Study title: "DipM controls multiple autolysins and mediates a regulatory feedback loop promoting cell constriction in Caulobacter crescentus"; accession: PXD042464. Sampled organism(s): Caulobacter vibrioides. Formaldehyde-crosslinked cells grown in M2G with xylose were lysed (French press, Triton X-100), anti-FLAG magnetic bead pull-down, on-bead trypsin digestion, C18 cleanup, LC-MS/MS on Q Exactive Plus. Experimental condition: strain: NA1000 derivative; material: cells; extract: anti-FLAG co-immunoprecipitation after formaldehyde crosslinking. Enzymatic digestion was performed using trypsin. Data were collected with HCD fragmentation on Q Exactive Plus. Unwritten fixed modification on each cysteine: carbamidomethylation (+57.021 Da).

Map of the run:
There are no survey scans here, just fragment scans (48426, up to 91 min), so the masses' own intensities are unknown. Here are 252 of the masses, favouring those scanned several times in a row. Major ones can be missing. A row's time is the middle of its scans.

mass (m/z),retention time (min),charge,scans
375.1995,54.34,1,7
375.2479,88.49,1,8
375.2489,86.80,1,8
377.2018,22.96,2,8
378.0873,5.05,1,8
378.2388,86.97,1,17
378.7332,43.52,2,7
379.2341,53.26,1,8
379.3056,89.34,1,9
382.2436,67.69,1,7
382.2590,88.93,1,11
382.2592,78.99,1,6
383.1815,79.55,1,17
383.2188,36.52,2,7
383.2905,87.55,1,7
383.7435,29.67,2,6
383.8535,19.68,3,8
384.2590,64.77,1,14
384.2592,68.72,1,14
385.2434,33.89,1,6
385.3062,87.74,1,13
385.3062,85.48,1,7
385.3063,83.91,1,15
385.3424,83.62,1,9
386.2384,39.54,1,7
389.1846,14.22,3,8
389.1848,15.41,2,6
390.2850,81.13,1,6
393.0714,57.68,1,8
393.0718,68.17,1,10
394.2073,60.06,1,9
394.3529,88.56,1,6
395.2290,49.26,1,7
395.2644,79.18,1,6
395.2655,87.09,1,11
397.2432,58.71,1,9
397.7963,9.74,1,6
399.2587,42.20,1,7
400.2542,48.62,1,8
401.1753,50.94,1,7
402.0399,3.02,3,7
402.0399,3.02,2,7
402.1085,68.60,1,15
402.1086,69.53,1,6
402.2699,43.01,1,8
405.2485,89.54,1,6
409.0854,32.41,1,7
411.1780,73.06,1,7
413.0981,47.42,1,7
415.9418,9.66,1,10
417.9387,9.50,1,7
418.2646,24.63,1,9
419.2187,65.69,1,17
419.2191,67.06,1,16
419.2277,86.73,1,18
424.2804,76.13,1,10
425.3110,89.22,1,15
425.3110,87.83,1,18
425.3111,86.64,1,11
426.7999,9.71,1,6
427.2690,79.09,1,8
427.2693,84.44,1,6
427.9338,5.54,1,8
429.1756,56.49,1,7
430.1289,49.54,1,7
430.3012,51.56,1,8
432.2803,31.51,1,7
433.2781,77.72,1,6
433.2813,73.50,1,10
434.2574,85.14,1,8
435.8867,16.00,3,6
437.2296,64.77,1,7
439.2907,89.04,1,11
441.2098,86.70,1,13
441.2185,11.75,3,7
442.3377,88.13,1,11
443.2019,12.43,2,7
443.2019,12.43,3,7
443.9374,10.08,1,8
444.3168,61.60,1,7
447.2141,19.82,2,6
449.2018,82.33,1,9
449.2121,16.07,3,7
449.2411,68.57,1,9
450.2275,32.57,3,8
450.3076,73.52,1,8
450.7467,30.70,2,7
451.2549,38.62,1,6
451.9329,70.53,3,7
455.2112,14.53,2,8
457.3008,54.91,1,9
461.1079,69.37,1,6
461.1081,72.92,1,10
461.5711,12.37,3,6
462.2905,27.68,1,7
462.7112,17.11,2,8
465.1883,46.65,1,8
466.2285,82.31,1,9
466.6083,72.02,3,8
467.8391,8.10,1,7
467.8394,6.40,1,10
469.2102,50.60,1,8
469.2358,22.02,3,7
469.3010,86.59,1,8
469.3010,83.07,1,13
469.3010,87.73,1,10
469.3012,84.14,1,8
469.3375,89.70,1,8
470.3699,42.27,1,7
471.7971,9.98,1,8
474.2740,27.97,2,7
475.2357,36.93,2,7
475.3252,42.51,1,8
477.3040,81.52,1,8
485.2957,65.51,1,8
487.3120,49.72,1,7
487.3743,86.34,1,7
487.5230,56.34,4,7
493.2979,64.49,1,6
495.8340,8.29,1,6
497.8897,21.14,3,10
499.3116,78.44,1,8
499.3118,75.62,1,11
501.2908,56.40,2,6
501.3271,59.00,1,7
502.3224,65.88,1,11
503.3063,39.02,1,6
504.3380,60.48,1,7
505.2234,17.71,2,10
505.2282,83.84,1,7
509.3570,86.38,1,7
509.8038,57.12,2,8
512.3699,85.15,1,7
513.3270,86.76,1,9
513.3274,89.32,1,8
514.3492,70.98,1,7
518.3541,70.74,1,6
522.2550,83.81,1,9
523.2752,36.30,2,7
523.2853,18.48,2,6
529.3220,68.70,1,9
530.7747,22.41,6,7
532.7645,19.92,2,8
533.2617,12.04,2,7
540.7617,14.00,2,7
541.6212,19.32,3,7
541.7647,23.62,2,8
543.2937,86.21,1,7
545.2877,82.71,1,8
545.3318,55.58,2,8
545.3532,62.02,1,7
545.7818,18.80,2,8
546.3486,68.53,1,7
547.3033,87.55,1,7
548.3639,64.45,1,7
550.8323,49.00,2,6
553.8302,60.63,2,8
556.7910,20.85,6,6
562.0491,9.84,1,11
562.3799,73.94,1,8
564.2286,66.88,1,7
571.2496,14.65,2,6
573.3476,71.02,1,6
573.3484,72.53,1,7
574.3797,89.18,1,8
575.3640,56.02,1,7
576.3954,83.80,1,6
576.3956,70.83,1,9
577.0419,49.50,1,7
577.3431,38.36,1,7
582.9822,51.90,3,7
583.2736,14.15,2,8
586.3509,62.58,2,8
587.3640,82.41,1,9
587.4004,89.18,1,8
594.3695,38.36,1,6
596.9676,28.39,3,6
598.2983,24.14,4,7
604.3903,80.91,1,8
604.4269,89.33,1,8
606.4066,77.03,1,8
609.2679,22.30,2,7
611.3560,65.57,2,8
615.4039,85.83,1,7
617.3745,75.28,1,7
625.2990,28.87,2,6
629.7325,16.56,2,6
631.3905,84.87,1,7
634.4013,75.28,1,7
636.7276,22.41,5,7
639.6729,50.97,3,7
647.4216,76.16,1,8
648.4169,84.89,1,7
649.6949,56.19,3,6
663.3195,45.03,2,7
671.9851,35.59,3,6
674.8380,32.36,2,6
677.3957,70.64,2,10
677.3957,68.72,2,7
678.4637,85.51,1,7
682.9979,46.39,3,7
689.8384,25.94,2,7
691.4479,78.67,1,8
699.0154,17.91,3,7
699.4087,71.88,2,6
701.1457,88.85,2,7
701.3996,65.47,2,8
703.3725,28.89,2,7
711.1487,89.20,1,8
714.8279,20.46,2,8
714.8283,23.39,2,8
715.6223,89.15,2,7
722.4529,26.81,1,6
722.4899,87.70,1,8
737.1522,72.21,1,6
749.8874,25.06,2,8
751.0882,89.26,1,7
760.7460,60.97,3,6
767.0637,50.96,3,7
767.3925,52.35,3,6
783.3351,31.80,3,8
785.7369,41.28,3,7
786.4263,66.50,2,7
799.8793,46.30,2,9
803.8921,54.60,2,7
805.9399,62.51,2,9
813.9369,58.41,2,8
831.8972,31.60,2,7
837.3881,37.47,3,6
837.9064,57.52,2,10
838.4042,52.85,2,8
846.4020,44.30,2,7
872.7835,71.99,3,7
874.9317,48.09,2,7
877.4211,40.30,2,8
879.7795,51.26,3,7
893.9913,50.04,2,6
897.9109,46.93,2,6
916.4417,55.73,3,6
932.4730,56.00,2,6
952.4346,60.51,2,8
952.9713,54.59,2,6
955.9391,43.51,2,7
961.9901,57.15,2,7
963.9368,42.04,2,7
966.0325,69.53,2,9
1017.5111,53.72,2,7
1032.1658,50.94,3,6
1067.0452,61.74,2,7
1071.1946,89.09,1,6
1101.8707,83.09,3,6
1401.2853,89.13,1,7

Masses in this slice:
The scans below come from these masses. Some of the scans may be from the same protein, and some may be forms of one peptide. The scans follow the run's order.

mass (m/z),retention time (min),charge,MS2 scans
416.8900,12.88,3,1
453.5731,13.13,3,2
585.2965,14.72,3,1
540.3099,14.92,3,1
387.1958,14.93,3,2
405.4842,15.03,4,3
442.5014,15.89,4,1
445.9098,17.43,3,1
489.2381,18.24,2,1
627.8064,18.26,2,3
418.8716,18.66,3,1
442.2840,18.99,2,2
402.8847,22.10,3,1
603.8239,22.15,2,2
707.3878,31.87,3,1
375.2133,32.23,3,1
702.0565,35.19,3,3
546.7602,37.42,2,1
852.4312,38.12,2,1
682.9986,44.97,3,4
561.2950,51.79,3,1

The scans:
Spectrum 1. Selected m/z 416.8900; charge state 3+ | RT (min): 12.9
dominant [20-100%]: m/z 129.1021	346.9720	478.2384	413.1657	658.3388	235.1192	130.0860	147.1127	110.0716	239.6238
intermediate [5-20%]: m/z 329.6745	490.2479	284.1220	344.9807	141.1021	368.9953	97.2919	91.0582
Matched peaks: 147.1127 -> y1 | 490.2479 -> y4 | 658.3388 -> y6 | 329.6745 -> y6^2 | 478.2384 -> b4 | 239.6238 -> b4^2 | 129.1021 -> y1-18 | 130.0860 -> y1-17 | 235.1192 -> int(PH) | 284.1220 -> int(PAD) | 413.1657 -> int(PADE) | 110.0716 -> Imm-H
Best match: KDPHIPADEVK
P(correct): 0.90
From: Carboxymethylenebutenolidase (CCNA_00511, A0A0H3C611)

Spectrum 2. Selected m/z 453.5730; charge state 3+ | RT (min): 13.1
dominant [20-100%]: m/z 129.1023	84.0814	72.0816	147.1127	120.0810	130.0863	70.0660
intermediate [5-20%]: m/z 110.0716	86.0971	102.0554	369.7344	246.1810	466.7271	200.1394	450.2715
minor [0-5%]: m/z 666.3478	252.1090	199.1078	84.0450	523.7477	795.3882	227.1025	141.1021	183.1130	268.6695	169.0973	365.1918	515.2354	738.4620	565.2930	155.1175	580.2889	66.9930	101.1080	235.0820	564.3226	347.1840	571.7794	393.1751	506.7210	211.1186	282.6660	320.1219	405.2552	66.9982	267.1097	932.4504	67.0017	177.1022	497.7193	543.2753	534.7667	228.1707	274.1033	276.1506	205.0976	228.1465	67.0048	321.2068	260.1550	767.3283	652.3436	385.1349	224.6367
Matched peaks: 147.1127 -> y1 | 246.1810 -> y2 | 450.2715 -> y4 | 565.2930 -> y5 | 666.3478 -> y6 | 795.3882 -> y7 | 932.4504 -> y8 | 466.7271 -> y8^2 | 523.7477 -> y9^2 | 580.2889 -> y10^2 | 200.1394 -> b2 | 564.3226 -> b5 | 282.6660 -> b5^2 | 347.1840 -> b6^2 | 129.1023 -> y1-18 | 130.0863 -> y1-17 | 228.1707 -> y2-18 | 515.2354 -> y9-17^2 | 571.7794 -> y10-17^2 | 183.1130 -> b2-17 | 177.1022 -> int(GF-28) | 205.0976 -> int(GF) | 252.1090 -> int(NH) | 267.1097 -> int(HE) | 274.1033 -> int(TDG) | 320.1219 -> int(DGF) | 365.1918 -> int(INH) | 72.0816 -> Imm-V | 84.0450 -> Imm-E-18 | 84.0814 -> Imm-K-17 | 86.0971 -> Imm-L/I | 101.1080 -> Imm-K | 102.0554 -> Imm-E | 110.0716 -> Imm-H | 120.0810 -> Imm-F
Best match: AKINHETDGFVK
P(correct): 0.99
From: Dihydrolipoyl dehydrogenase (CCNA_00346, A0A0H3C3C8)

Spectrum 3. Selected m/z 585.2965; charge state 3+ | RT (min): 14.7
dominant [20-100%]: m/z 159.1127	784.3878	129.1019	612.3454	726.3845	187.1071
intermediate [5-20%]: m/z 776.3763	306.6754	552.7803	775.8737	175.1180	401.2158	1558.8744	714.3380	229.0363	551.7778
Matched peaks: 612.3454 -> y5 | 306.6754 -> y5^2 | 726.3845 -> y6 | 784.3878 -> y13^2 | 187.1071 -> b2 | 129.1019 -> y1-18 | 775.8737 -> y13-17^2 | 159.1127 -> a2 | 776.3763 -> y13-17^2 13C
Best match: SVADRWNAQNPDRPK
P(correct): 0.60
From: Methionine synthase (CCNA_02222, A0A0H3CBH9), if the peptide is right

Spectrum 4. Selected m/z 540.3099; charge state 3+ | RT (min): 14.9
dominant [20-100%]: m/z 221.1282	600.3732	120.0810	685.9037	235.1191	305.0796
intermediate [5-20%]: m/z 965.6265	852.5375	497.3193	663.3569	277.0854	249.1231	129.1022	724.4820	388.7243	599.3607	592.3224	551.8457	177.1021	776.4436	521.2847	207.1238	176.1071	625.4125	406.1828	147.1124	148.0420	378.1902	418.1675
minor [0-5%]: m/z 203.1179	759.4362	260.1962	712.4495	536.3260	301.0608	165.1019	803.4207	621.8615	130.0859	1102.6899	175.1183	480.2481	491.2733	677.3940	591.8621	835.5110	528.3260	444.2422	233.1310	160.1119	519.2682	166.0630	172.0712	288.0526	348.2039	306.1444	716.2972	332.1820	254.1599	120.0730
Matched peaks: 147.1124 -> y1 | 497.3193 -> y4 | 625.4125 -> y5 | 724.4820 -> y6 | 852.5375 -> y7 | 965.6265 -> y8 | 1102.6899 -> y9 | 551.8457 -> y9^2 | 600.3732 -> y10^2 | 685.9037 -> y12^2 | 759.4362 -> y13^2 | 249.1231 -> b2 | 306.1444 -> b3 | 129.1022 -> y1-18 | 130.0859 -> y1-17 | 835.5110 -> y7-17 | 591.8621 -> y10-17^2 | 677.3940 -> y12-17^2 | 221.1282 -> a2 | 172.0712 -> int(GN) | 207.1238 -> int(PH-28) | 235.1191 -> int(PH) | 254.1599 -> int(PR) | 348.2039 -> int(PHI) | 406.1828 -> int(GNPH) | 120.0810 -> Imm-F
Best match: TFGNPHIQVKPRPK
P(correct): 0.99
From: DUF3126 domain-containing protein (CCNA_02732, A0A0H3C9V5)

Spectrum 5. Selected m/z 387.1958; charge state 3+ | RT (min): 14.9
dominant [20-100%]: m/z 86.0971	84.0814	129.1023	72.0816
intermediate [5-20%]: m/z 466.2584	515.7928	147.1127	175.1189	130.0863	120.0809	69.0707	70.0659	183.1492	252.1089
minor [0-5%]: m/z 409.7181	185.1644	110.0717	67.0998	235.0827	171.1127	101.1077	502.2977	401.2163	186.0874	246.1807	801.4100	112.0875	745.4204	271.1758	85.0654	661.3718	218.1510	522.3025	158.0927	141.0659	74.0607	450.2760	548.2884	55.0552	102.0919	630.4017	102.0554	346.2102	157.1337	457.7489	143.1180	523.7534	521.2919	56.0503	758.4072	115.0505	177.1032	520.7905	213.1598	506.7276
Compared with scan 2, the neutral mass is about 199.13 Da lighter. Recurring here: scan 2's y1, y2, y4 and y9^2.
Matched peaks: 147.1127 -> y1 | 74.0607 -> y1^2 | 246.1807 -> y2 | 450.2760 -> y4 | 523.7534 -> y9^2 | 129.1023 -> y1-18 | 130.0863 -> y1-17 | 252.1089 -> int(NH) | 72.0816 -> Imm-V | 84.0814 -> Imm-K-17 | 86.0971 -> Imm-L/I | 101.1077 -> Imm-K | 102.0554 -> Imm-E | 110.0717 -> Imm-H | 120.0809 -> Imm-F
Best match: INHETDGFVK
P(correct): 0.90
From: Dihydrolipoyl dehydrogenase (CCNA_00346, A0A0H3C3C8)

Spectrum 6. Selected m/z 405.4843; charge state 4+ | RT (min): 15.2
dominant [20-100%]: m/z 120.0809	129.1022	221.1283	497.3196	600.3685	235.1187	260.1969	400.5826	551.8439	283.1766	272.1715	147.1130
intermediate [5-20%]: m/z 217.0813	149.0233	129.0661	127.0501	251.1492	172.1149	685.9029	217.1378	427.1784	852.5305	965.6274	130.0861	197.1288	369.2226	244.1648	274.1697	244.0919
Same neutral mass as scan 4, at another charge and at about the same time. Recurring here: scan 4's y1, y4, y7, y8, y9^2, y10^2 and y12^2.
Matched peaks: 147.1130 -> y1 | 244.1648 -> y2 | 497.3196 -> y4 | 852.5305 -> y7 | 965.6274 -> y8 | 551.8439 -> y9^2 | 600.3685 -> y10^2 | 400.5826 -> y10^3 | 685.9029 -> y12^2 | 129.1022 -> y1-18 | 130.0861 -> y1-17 | 221.1283 -> a2 | 235.1187 -> int(PH) | 251.1492 -> int(HI) | 120.0809 -> Imm-F
Best match: TFGNPHIQVKPRPK
P(correct): 0.99
From: DUF3126 domain-containing protein (CCNA_02732, A0A0H3C9V5)

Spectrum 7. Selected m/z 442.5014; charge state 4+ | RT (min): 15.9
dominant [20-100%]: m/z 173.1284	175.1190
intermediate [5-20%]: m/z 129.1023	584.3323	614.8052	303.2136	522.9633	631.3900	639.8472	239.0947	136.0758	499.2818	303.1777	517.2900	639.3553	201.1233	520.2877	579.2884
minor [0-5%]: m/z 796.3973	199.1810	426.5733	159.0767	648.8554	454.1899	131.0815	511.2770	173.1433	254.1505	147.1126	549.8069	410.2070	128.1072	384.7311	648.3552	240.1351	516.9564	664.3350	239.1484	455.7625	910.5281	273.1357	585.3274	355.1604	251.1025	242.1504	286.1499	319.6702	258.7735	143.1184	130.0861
Matched peaks: 175.1190 -> y1 | 303.2136 -> y2 | 631.3900 -> y5 | 384.7311 -> y6^2 | 910.5281 -> y8 | 455.7625 -> y8^2 | 520.2877 -> y9^2 | 584.3323 -> y10^2 | 648.3552 -> y11^2 | 499.2818 -> y13^3 | 522.9633 -> y14^3 | 201.1233 -> b2 | 511.2770 -> y9-18^2 | 639.3553 -> y11-18^2 | 639.8472 -> y11-17^2 | 254.1505 -> b3-18 | 173.1284 -> a2 | 131.0815 -> int(AS-28) | 159.0767 -> int(AS) | 242.1504 -> int(IQ) | 648.8554 -> y11^2 13C
Best match: SIASIQKEAAHSQLKR
P(correct): 0.99
From: Amino acid permease (CCNA_01242, A0A0H3C7N3)

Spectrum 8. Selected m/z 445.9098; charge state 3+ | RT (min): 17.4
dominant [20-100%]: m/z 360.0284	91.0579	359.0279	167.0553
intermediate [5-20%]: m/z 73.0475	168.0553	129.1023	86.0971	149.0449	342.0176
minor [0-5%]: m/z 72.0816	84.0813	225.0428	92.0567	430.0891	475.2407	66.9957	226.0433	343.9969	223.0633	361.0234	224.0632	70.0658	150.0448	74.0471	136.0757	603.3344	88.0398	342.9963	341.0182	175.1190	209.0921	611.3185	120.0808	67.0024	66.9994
Matched peaks: 175.1190 -> y1 | 475.2407 -> y4 | 603.3344 -> y5 | 72.0816 -> Imm-V | 84.0813 -> Imm-K-17 | 136.0757 -> Imm-Y
Best match: NKVEYVKGWGR
P(correct): 0.90
From: Dihydrolipoyl dehydrogenase (CCNA_00346, A0A0H3C3C8)

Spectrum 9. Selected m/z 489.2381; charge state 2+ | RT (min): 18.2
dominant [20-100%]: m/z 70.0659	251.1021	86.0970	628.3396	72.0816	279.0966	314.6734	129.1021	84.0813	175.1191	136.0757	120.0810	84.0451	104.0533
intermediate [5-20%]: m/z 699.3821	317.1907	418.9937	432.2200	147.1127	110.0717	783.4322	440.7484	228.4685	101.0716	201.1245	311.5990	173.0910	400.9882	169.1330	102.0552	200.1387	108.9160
Matched peaks: 175.1191 -> y1 | 317.1907 -> y3 | 432.2200 -> y4 | 628.3396 -> y6 | 314.6734 -> y6^2 | 699.3821 -> y7 | 279.0966 -> b2 | 251.1021 -> a2 | 70.0659 -> Imm-P | 72.0816 -> Imm-V | 136.0757 -> Imm-Y
Best match: DYAPVDAAR
P(correct): 0.99
From: 2-hydroxy-6-oxo-6-phenylhexa-2,4-dienoate hydrolase (CCNA_03749, A0A0H3CDX7)

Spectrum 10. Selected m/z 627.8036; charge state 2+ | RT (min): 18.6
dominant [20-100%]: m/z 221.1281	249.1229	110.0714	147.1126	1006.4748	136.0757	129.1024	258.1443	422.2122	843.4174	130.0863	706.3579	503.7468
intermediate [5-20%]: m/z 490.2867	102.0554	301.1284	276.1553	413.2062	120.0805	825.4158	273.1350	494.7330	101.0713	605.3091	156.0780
Matched peaks: 147.1126 -> y1 | 276.1553 -> y2 | 490.2867 -> y4 | 605.3091 -> y5 | 706.3579 -> y6 | 843.4174 -> y7 | 422.2122 -> y7^2 | 1006.4748 -> y8 | 503.7468 -> y8^2 | 249.1229 -> b2 | 129.1024 -> y1-18 | 130.0863 -> y1-17 | 258.1443 -> y2-18 | 825.4158 -> y7-18 | 413.2062 -> y7-18^2 | 494.7330 -> y8-18^2 | 221.1281 -> a2 | 273.1350 -> int(YH-28) | 301.1284 -> int(YH) | 102.0554 -> Imm-E | 110.0714 -> Imm-H | 120.0805 -> Imm-F | 136.0757 -> Imm-Y
Best match: TFYHTDTLEK
P(correct): 0.99
From: D-xylonolactone lactonase (xylC, Q9A9Z1)

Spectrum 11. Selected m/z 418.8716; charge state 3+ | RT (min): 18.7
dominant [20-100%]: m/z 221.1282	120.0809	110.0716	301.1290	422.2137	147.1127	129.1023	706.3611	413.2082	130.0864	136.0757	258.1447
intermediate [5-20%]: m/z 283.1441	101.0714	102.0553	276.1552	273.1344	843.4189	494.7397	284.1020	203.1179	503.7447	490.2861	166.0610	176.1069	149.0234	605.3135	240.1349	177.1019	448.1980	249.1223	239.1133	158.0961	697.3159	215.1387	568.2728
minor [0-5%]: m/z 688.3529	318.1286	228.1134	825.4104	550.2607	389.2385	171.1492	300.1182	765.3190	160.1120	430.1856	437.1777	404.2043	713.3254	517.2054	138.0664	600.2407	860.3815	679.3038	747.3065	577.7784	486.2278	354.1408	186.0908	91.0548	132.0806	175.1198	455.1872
Same neutral mass as scan 10, at another charge and at about the same time. The peaks in common include scan 10's y1, y2, y4, y5, y6, y7, y7^2 and y8^2.
Matched peaks: 147.1127 -> y1 | 276.1552 -> y2 | 389.2385 -> y3 | 490.2861 -> y4 | 605.3135 -> y5 | 706.3611 -> y6 | 843.4189 -> y7 | 422.2137 -> y7^2 | 503.7447 -> y8^2 | 249.1223 -> b2 | 765.3190 -> b6 | 129.1023 -> y1-18 | 130.0864 -> y1-17 | 258.1447 -> y2-18 | 688.3529 -> y6-18 | 825.4104 -> y7-18 | 413.2082 -> y7-18^2 | 494.7397 -> y8-18^2 | 568.2728 -> y9-18^2 | 747.3065 -> b6-18 | 221.1282 -> a2 | 215.1387 -> int(TL) | 239.1133 -> int(HT) | 273.1344 -> int(YH-28) | 300.1182 -> int(TDT-18) | 301.1290 -> int(YH) | 318.1286 -> int(TDT) | 354.1408 -> int(HTD) | 448.1980 -> int(FYH) | 455.1872 -> int(HTDT) | 517.2054 -> int(YHTD) | 102.0553 -> Imm-E | 110.0716 -> Imm-H | 120.0809 -> Imm-F | 136.0757 -> Imm-Y
Best match: TFYHTDTLEK
P(correct): 0.99
From: D-xylonolactone lactonase (xylC, Q9A9Z1)

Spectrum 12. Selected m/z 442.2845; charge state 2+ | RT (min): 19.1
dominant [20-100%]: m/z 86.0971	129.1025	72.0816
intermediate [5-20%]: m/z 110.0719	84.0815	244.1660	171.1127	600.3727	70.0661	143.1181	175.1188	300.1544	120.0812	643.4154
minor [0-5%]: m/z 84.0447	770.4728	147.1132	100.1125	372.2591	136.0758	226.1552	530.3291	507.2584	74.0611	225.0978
Matched peaks: 147.1132 -> y1 | 244.1660 -> y2 | 372.2591 -> y3 | 600.3727 -> y5 | 770.4728 -> y7 | 171.1127 -> b2 | 129.1025 -> y1-18 | 226.1552 -> y2-18 | 143.1181 -> a2 | 300.1544 -> int(GIE) | 70.0661 -> Imm-P | 72.0816 -> Imm-V | 84.0447 -> Imm-E-18 | 84.0815 -> Imm-K-17 | 86.0971 -> Imm-L/I
Best match: LGIEVKPK
P(correct): 0.99
From: Dihydrolipoyl dehydrogenase (CCNA_00346, A0A0H3C3C8)

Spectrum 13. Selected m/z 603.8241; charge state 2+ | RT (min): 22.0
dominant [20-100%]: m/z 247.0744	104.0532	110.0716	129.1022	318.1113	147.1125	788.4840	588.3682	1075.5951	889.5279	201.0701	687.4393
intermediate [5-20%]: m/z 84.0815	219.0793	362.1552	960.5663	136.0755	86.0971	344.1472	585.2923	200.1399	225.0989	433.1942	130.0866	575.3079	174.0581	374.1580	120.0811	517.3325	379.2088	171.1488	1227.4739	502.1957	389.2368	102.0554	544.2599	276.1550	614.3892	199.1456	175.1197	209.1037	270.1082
Matched peaks: 147.1125 -> y1 | 276.1550 -> y2 | 389.2368 -> y3 | 517.3325 -> y4 | 588.3682 -> y5 | 687.4393 -> y6 | 788.4840 -> y7 | 889.5279 -> y8 | 960.5663 -> y9 | 1075.5951 -> y10 | 247.0744 -> b2 | 318.1113 -> b3 | 129.1022 -> y1-18 | 130.0866 -> y1-17 | 502.1957 -> b5-18 | 219.0793 -> a2 | 200.1399 -> int(AK) | 84.0815 -> Imm-K-17 | 86.0971 -> Imm-L/I | 102.0554 -> Imm-E | 104.0532 -> Imm-M
Best match: MDATTVAKLEK
P(correct): 0.99
From: DUF3126 domain-containing protein (CCNA_02732, A0A0H3C9V5)

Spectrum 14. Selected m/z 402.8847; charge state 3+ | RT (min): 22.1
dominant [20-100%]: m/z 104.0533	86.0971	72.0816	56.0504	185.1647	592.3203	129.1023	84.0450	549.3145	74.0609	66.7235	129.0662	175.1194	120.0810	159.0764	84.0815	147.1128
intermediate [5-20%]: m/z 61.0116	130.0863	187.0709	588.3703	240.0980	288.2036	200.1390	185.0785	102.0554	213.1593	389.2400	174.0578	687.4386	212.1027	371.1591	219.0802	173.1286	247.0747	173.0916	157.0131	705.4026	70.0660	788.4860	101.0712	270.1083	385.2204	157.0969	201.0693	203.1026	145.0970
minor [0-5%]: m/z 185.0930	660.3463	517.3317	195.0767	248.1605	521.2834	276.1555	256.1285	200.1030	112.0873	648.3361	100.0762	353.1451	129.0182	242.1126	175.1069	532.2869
The same neutral mass as scan 13, at another charge and at about the same time. Shared peaks include scan 13's b2, y1, y2, y3, y4, y5, y6 and y7.
Matched peaks: 147.1128 -> y1 | 74.0609 -> y1^2 | 276.1555 -> y2 | 389.2400 -> y3 | 517.3317 -> y4 | 588.3703 -> y5 | 687.4386 -> y6 | 788.4860 -> y7 | 247.0747 -> b2 | 129.1023 -> y1-18 | 130.0863 -> y1-17 | 219.0802 -> a2 | 72.0816 -> Imm-V | 84.0450 -> Imm-E-18 | 84.0815 -> Imm-K-17 | 86.0971 -> Imm-L/I | 102.0554 -> Imm-E | 104.0533 -> Imm-M
Best match: MDATTVAKLEK
P(correct): 0.99
From: DUF3126 domain-containing protein (CCNA_02732, A0A0H3C9V5)

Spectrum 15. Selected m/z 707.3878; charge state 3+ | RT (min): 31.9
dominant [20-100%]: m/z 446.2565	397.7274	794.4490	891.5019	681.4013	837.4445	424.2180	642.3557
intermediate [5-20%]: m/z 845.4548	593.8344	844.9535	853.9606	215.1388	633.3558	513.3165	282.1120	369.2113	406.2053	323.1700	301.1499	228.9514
Matched peaks: 513.3165 -> y4 | 681.4013 -> y6 | 794.4490 -> y7 | 397.7274 -> y7^2 | 891.5019 -> y8 | 446.2565 -> y8^2 | 593.8344 -> y11^2 | 642.3557 -> y12^2 | 853.9606 -> y16^2 | 215.1388 -> b2 | 837.4445 -> b9 | 633.3558 -> y12-18^2 | 844.9535 -> y16-18^2 | 845.4548 -> y16-17^2 | 301.1499 -> int(TGAA) | 323.1700 -> int(PPQ) | 424.2180 -> int(PPQT)
Best match: LTGAAPPQTPPPTPP(ox)PAPLQR
P(correct): 0.40
From: Type I protein secretion ATP-binding protein RsaD (rsaD, A0A0H3C5F7), if the peptide is right

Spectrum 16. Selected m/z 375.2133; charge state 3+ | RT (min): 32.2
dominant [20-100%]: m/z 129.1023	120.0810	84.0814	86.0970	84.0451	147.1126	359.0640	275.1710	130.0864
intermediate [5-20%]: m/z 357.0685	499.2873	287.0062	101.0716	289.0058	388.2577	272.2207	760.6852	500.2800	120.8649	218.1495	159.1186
Matched peaks: 147.1126 -> y1 | 218.1495 -> y2 | 275.1710 -> y3 | 388.2577 -> y4 | 129.1023 -> y1-18 | 130.0864 -> y1-17 | 499.2873 -> y5-17 | 101.0716 -> a1 | 84.0451 -> Imm-Q-17 | 84.0814 -> Imm-K-17 | 86.0970 -> Imm-L/I | 120.0810 -> Imm-F
Best match: QGFKFQLGAK
P(correct): 0.90
From: Dihydrolipoyl dehydrogenase (CCNA_00346, A0A0H3C3C8)

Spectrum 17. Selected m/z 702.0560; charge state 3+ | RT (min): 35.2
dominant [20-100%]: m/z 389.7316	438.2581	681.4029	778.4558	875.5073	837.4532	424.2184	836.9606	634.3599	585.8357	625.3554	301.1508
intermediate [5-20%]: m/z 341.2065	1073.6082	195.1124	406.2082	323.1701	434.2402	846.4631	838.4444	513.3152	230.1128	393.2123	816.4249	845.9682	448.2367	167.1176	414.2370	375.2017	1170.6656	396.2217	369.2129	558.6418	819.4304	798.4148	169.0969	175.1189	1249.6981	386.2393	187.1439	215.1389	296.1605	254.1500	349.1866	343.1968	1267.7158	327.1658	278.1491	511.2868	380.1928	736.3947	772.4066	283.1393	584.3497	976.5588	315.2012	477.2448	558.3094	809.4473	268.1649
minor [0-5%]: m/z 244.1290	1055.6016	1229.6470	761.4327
Matched peaks: 175.1189 -> y1 | 513.3152 -> y4 | 584.3497 -> y5 | 681.4029 -> y6 | 341.2065 -> y6^2 | 778.4558 -> y7 | 389.7316 -> y7^2 | 875.5073 -> y8 | 438.2581 -> y8^2 | 976.5588 -> y9 | 1073.6082 -> y10 | 1170.6656 -> y11 | 585.8357 -> y11^2 | 1267.7158 -> y12 | 634.3599 -> y12^2 | 845.9682 -> y16^2 | 215.1389 -> b2 | 343.1968 -> b4 | 414.2370 -> b5 | 511.2868 -> b6 | 736.3947 -> b8 | 837.4532 -> b9 | 1229.6470 -> b13 | 761.4327 -> y7-17 | 1055.6016 -> y10-18 | 1249.6981 -> y12-18 | 625.3554 -> y12-18^2 | 836.9606 -> y16-18^2 | 254.1500 -> b3-18 | 396.2217 -> b5-18 | 819.4304 -> b9-18 | 187.1439 -> a2 | 315.2012 -> a4 | 386.2393 -> a5 | 809.4473 -> a9 | 167.1176 -> int(PP-28) | 169.0969 -> int(AP) | 195.1124 -> int(PP) | 230.1128 -> int(QT) | 278.1491 -> int(TPP-18) | 296.1605 -> int(TPP) | 301.1508 -> int(TGAA) | 323.1701 -> int(PPQ) | 327.1658 -> int(PQT) | 393.2123 -> int(TPPP) | 424.2184 -> int(PPQT) | 846.4631 -> y16^2 13C
Best match: LTGAAPPQTPPPTPPPAPLQR
P(correct): 0.99
From: Type I protein secretion ATP-binding protein RsaD (rsaD, A0A0H3C5F7)

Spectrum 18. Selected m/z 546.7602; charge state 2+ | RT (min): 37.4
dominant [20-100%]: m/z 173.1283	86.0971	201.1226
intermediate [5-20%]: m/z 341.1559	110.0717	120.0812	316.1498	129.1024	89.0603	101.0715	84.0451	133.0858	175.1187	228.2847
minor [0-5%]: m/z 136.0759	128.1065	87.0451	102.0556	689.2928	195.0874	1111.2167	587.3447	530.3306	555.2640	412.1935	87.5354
Matched peaks: 341.1559 -> y4 | 412.1935 -> y5 | 201.1226 -> b2 | 316.1498 -> b3 | 173.1283 -> a2 | 195.0874 -> int(HG) | 110.0717 -> Imm-H | 120.0812 -> Imm-F
Best match: TVDFFAAHGAG
P(correct): 0.90
From: Carboxymethylenebutenolidase (CCNA_00511, A0A0H3C611)

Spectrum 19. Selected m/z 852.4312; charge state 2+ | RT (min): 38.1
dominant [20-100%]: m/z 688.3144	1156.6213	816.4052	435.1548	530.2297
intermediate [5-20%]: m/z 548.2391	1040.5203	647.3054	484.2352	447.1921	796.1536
Matched peaks: 688.3144 -> y7 | 816.4052 -> y8 | 1156.6213 -> y11 | 435.1548 -> b4 | 548.2391 -> b5 | 647.3054 -> b6 | 1040.5203 -> y10-17 | 530.2297 -> b5-18 | 447.1921 -> int(GM(ox)EL)
Best match: TGM(ox)ELVQIKPGEGISE
P(correct): 0.90
From: NADH-quinone oxidoreductase subunit J (nuoJ, A0A0H3C9B2)

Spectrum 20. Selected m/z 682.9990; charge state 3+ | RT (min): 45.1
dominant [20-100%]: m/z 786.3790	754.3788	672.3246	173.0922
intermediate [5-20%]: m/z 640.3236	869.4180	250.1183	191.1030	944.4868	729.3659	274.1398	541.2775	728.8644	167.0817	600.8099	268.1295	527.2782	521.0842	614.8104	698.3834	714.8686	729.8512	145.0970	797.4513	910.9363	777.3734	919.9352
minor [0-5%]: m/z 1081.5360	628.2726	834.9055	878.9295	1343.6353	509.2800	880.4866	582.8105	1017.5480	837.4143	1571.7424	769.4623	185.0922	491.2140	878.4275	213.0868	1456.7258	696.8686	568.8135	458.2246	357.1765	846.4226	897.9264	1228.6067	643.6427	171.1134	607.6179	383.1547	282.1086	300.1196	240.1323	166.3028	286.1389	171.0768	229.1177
Matched peaks: none made
Best match: no confident match

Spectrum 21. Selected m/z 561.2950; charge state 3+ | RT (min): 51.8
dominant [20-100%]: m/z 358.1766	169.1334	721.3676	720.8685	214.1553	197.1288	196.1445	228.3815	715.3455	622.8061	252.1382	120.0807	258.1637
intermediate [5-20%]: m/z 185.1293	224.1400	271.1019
Matched peaks: 252.1382 -> y4^2 | 715.3455 -> y6 | 358.1766 -> y6^2 | 622.8061 -> y11^2 | 720.8685 -> y13^2 | 224.1400 -> b2-18 | 214.1553 -> a2 | 169.1334 -> int(PV-28) | 185.1293 -> int(LA) | 197.1288 -> int(PV) | 721.3676 -> y13^2 13C
Best match: QLPVLAMVDPDDRGR
P(correct): 0.90
From: Response regulator PleD (pleD, B8GZM2)

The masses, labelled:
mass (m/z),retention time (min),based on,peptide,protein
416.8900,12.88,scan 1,KDPHIPADEVK,Carboxymethylenebutenolidase (A0A0H3C611)
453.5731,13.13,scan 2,AKINHETDGFVK,Dihydrolipoyl dehydrogenase (A0A0H3C3C8)
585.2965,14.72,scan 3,SVADRWNAQNPDRPK (uncertain),"Methionine synthase (A0A0H3CBH9), if the peptide is right"
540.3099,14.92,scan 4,TFGNPHIQVKPRPK,DUF3126 domain-containing protein (A0A0H3C9V5)
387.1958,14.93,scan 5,INHETDGFVK,Dihydrolipoyl dehydrogenase (A0A0H3C3C8)
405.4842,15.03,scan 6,TFGNPHIQVKPRPK,DUF3126 domain-containing protein (A0A0H3C9V5)
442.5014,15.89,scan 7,SIASIQKEAAHSQLKR,Amino acid permease (A0A0H3C7N3)
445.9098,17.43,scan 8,NKVEYVKGWGR,Dihydrolipoyl dehydrogenase (A0A0H3C3C8)
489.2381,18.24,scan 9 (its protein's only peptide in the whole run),DYAPVDAAR,"2-hydroxy-6-oxo-6-phenylhexa-2,4-dienoate hydrolase (A0A0H3CDX7) (rests on one peptide)"
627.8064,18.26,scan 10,TFYHTDTLEK,xylC
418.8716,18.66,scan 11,TFYHTDTLEK,xylC
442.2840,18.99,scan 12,LGIEVKPK,Dihydrolipoyl dehydrogenase (A0A0H3C3C8)
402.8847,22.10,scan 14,MDATTVAKLEK,DUF3126 domain-containing protein (A0A0H3C9V5)
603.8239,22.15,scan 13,MDATTVAKLEK,DUF3126 domain-containing protein (A0A0H3C9V5)
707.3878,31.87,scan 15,LTGAAPPQTPPPTPP(ox)PAPLQR (only a guess),"rsaD, if the peptide is right"
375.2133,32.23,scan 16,QGFKFQLGAK,Dihydrolipoyl dehydrogenase (A0A0H3C3C8)
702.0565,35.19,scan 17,LTGAAPPQTPPPTPPPAPLQR,rsaD
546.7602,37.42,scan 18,TVDFFAAHGAG,Carboxymethylenebutenolidase (A0A0H3C611)
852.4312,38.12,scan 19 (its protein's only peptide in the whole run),TGM(ox)ELVQIKPGEGISE,nuoJ (rests on one peptide)
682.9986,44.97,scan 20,unassigned,-
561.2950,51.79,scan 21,QLPVLAMVDPDDRGR,pleD

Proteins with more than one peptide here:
- Scans 1 and 18: 2 peptides of Carboxymethylenebutenolidase (CCNA_00511, A0A0H3C611). These scans cover residues 164-174 and 216-226 of its 226 residues.
- Scans 2, 5, 8, 12 and 16: 5 peptides of Dihydrolipoyl dehydrogenase (CCNA_00346, A0A0H3C3C8). These scans cover residues 71-78, 106-116, 228-237 and 387-398 of its 466 residues.
- Scans 4, 6, 13 and 14: 2 peptides of DUF3126 domain-containing protein (CCNA_02732, A0A0H3C9V5). These scans cover residues 1-11 and 16-29 of its 68 residues.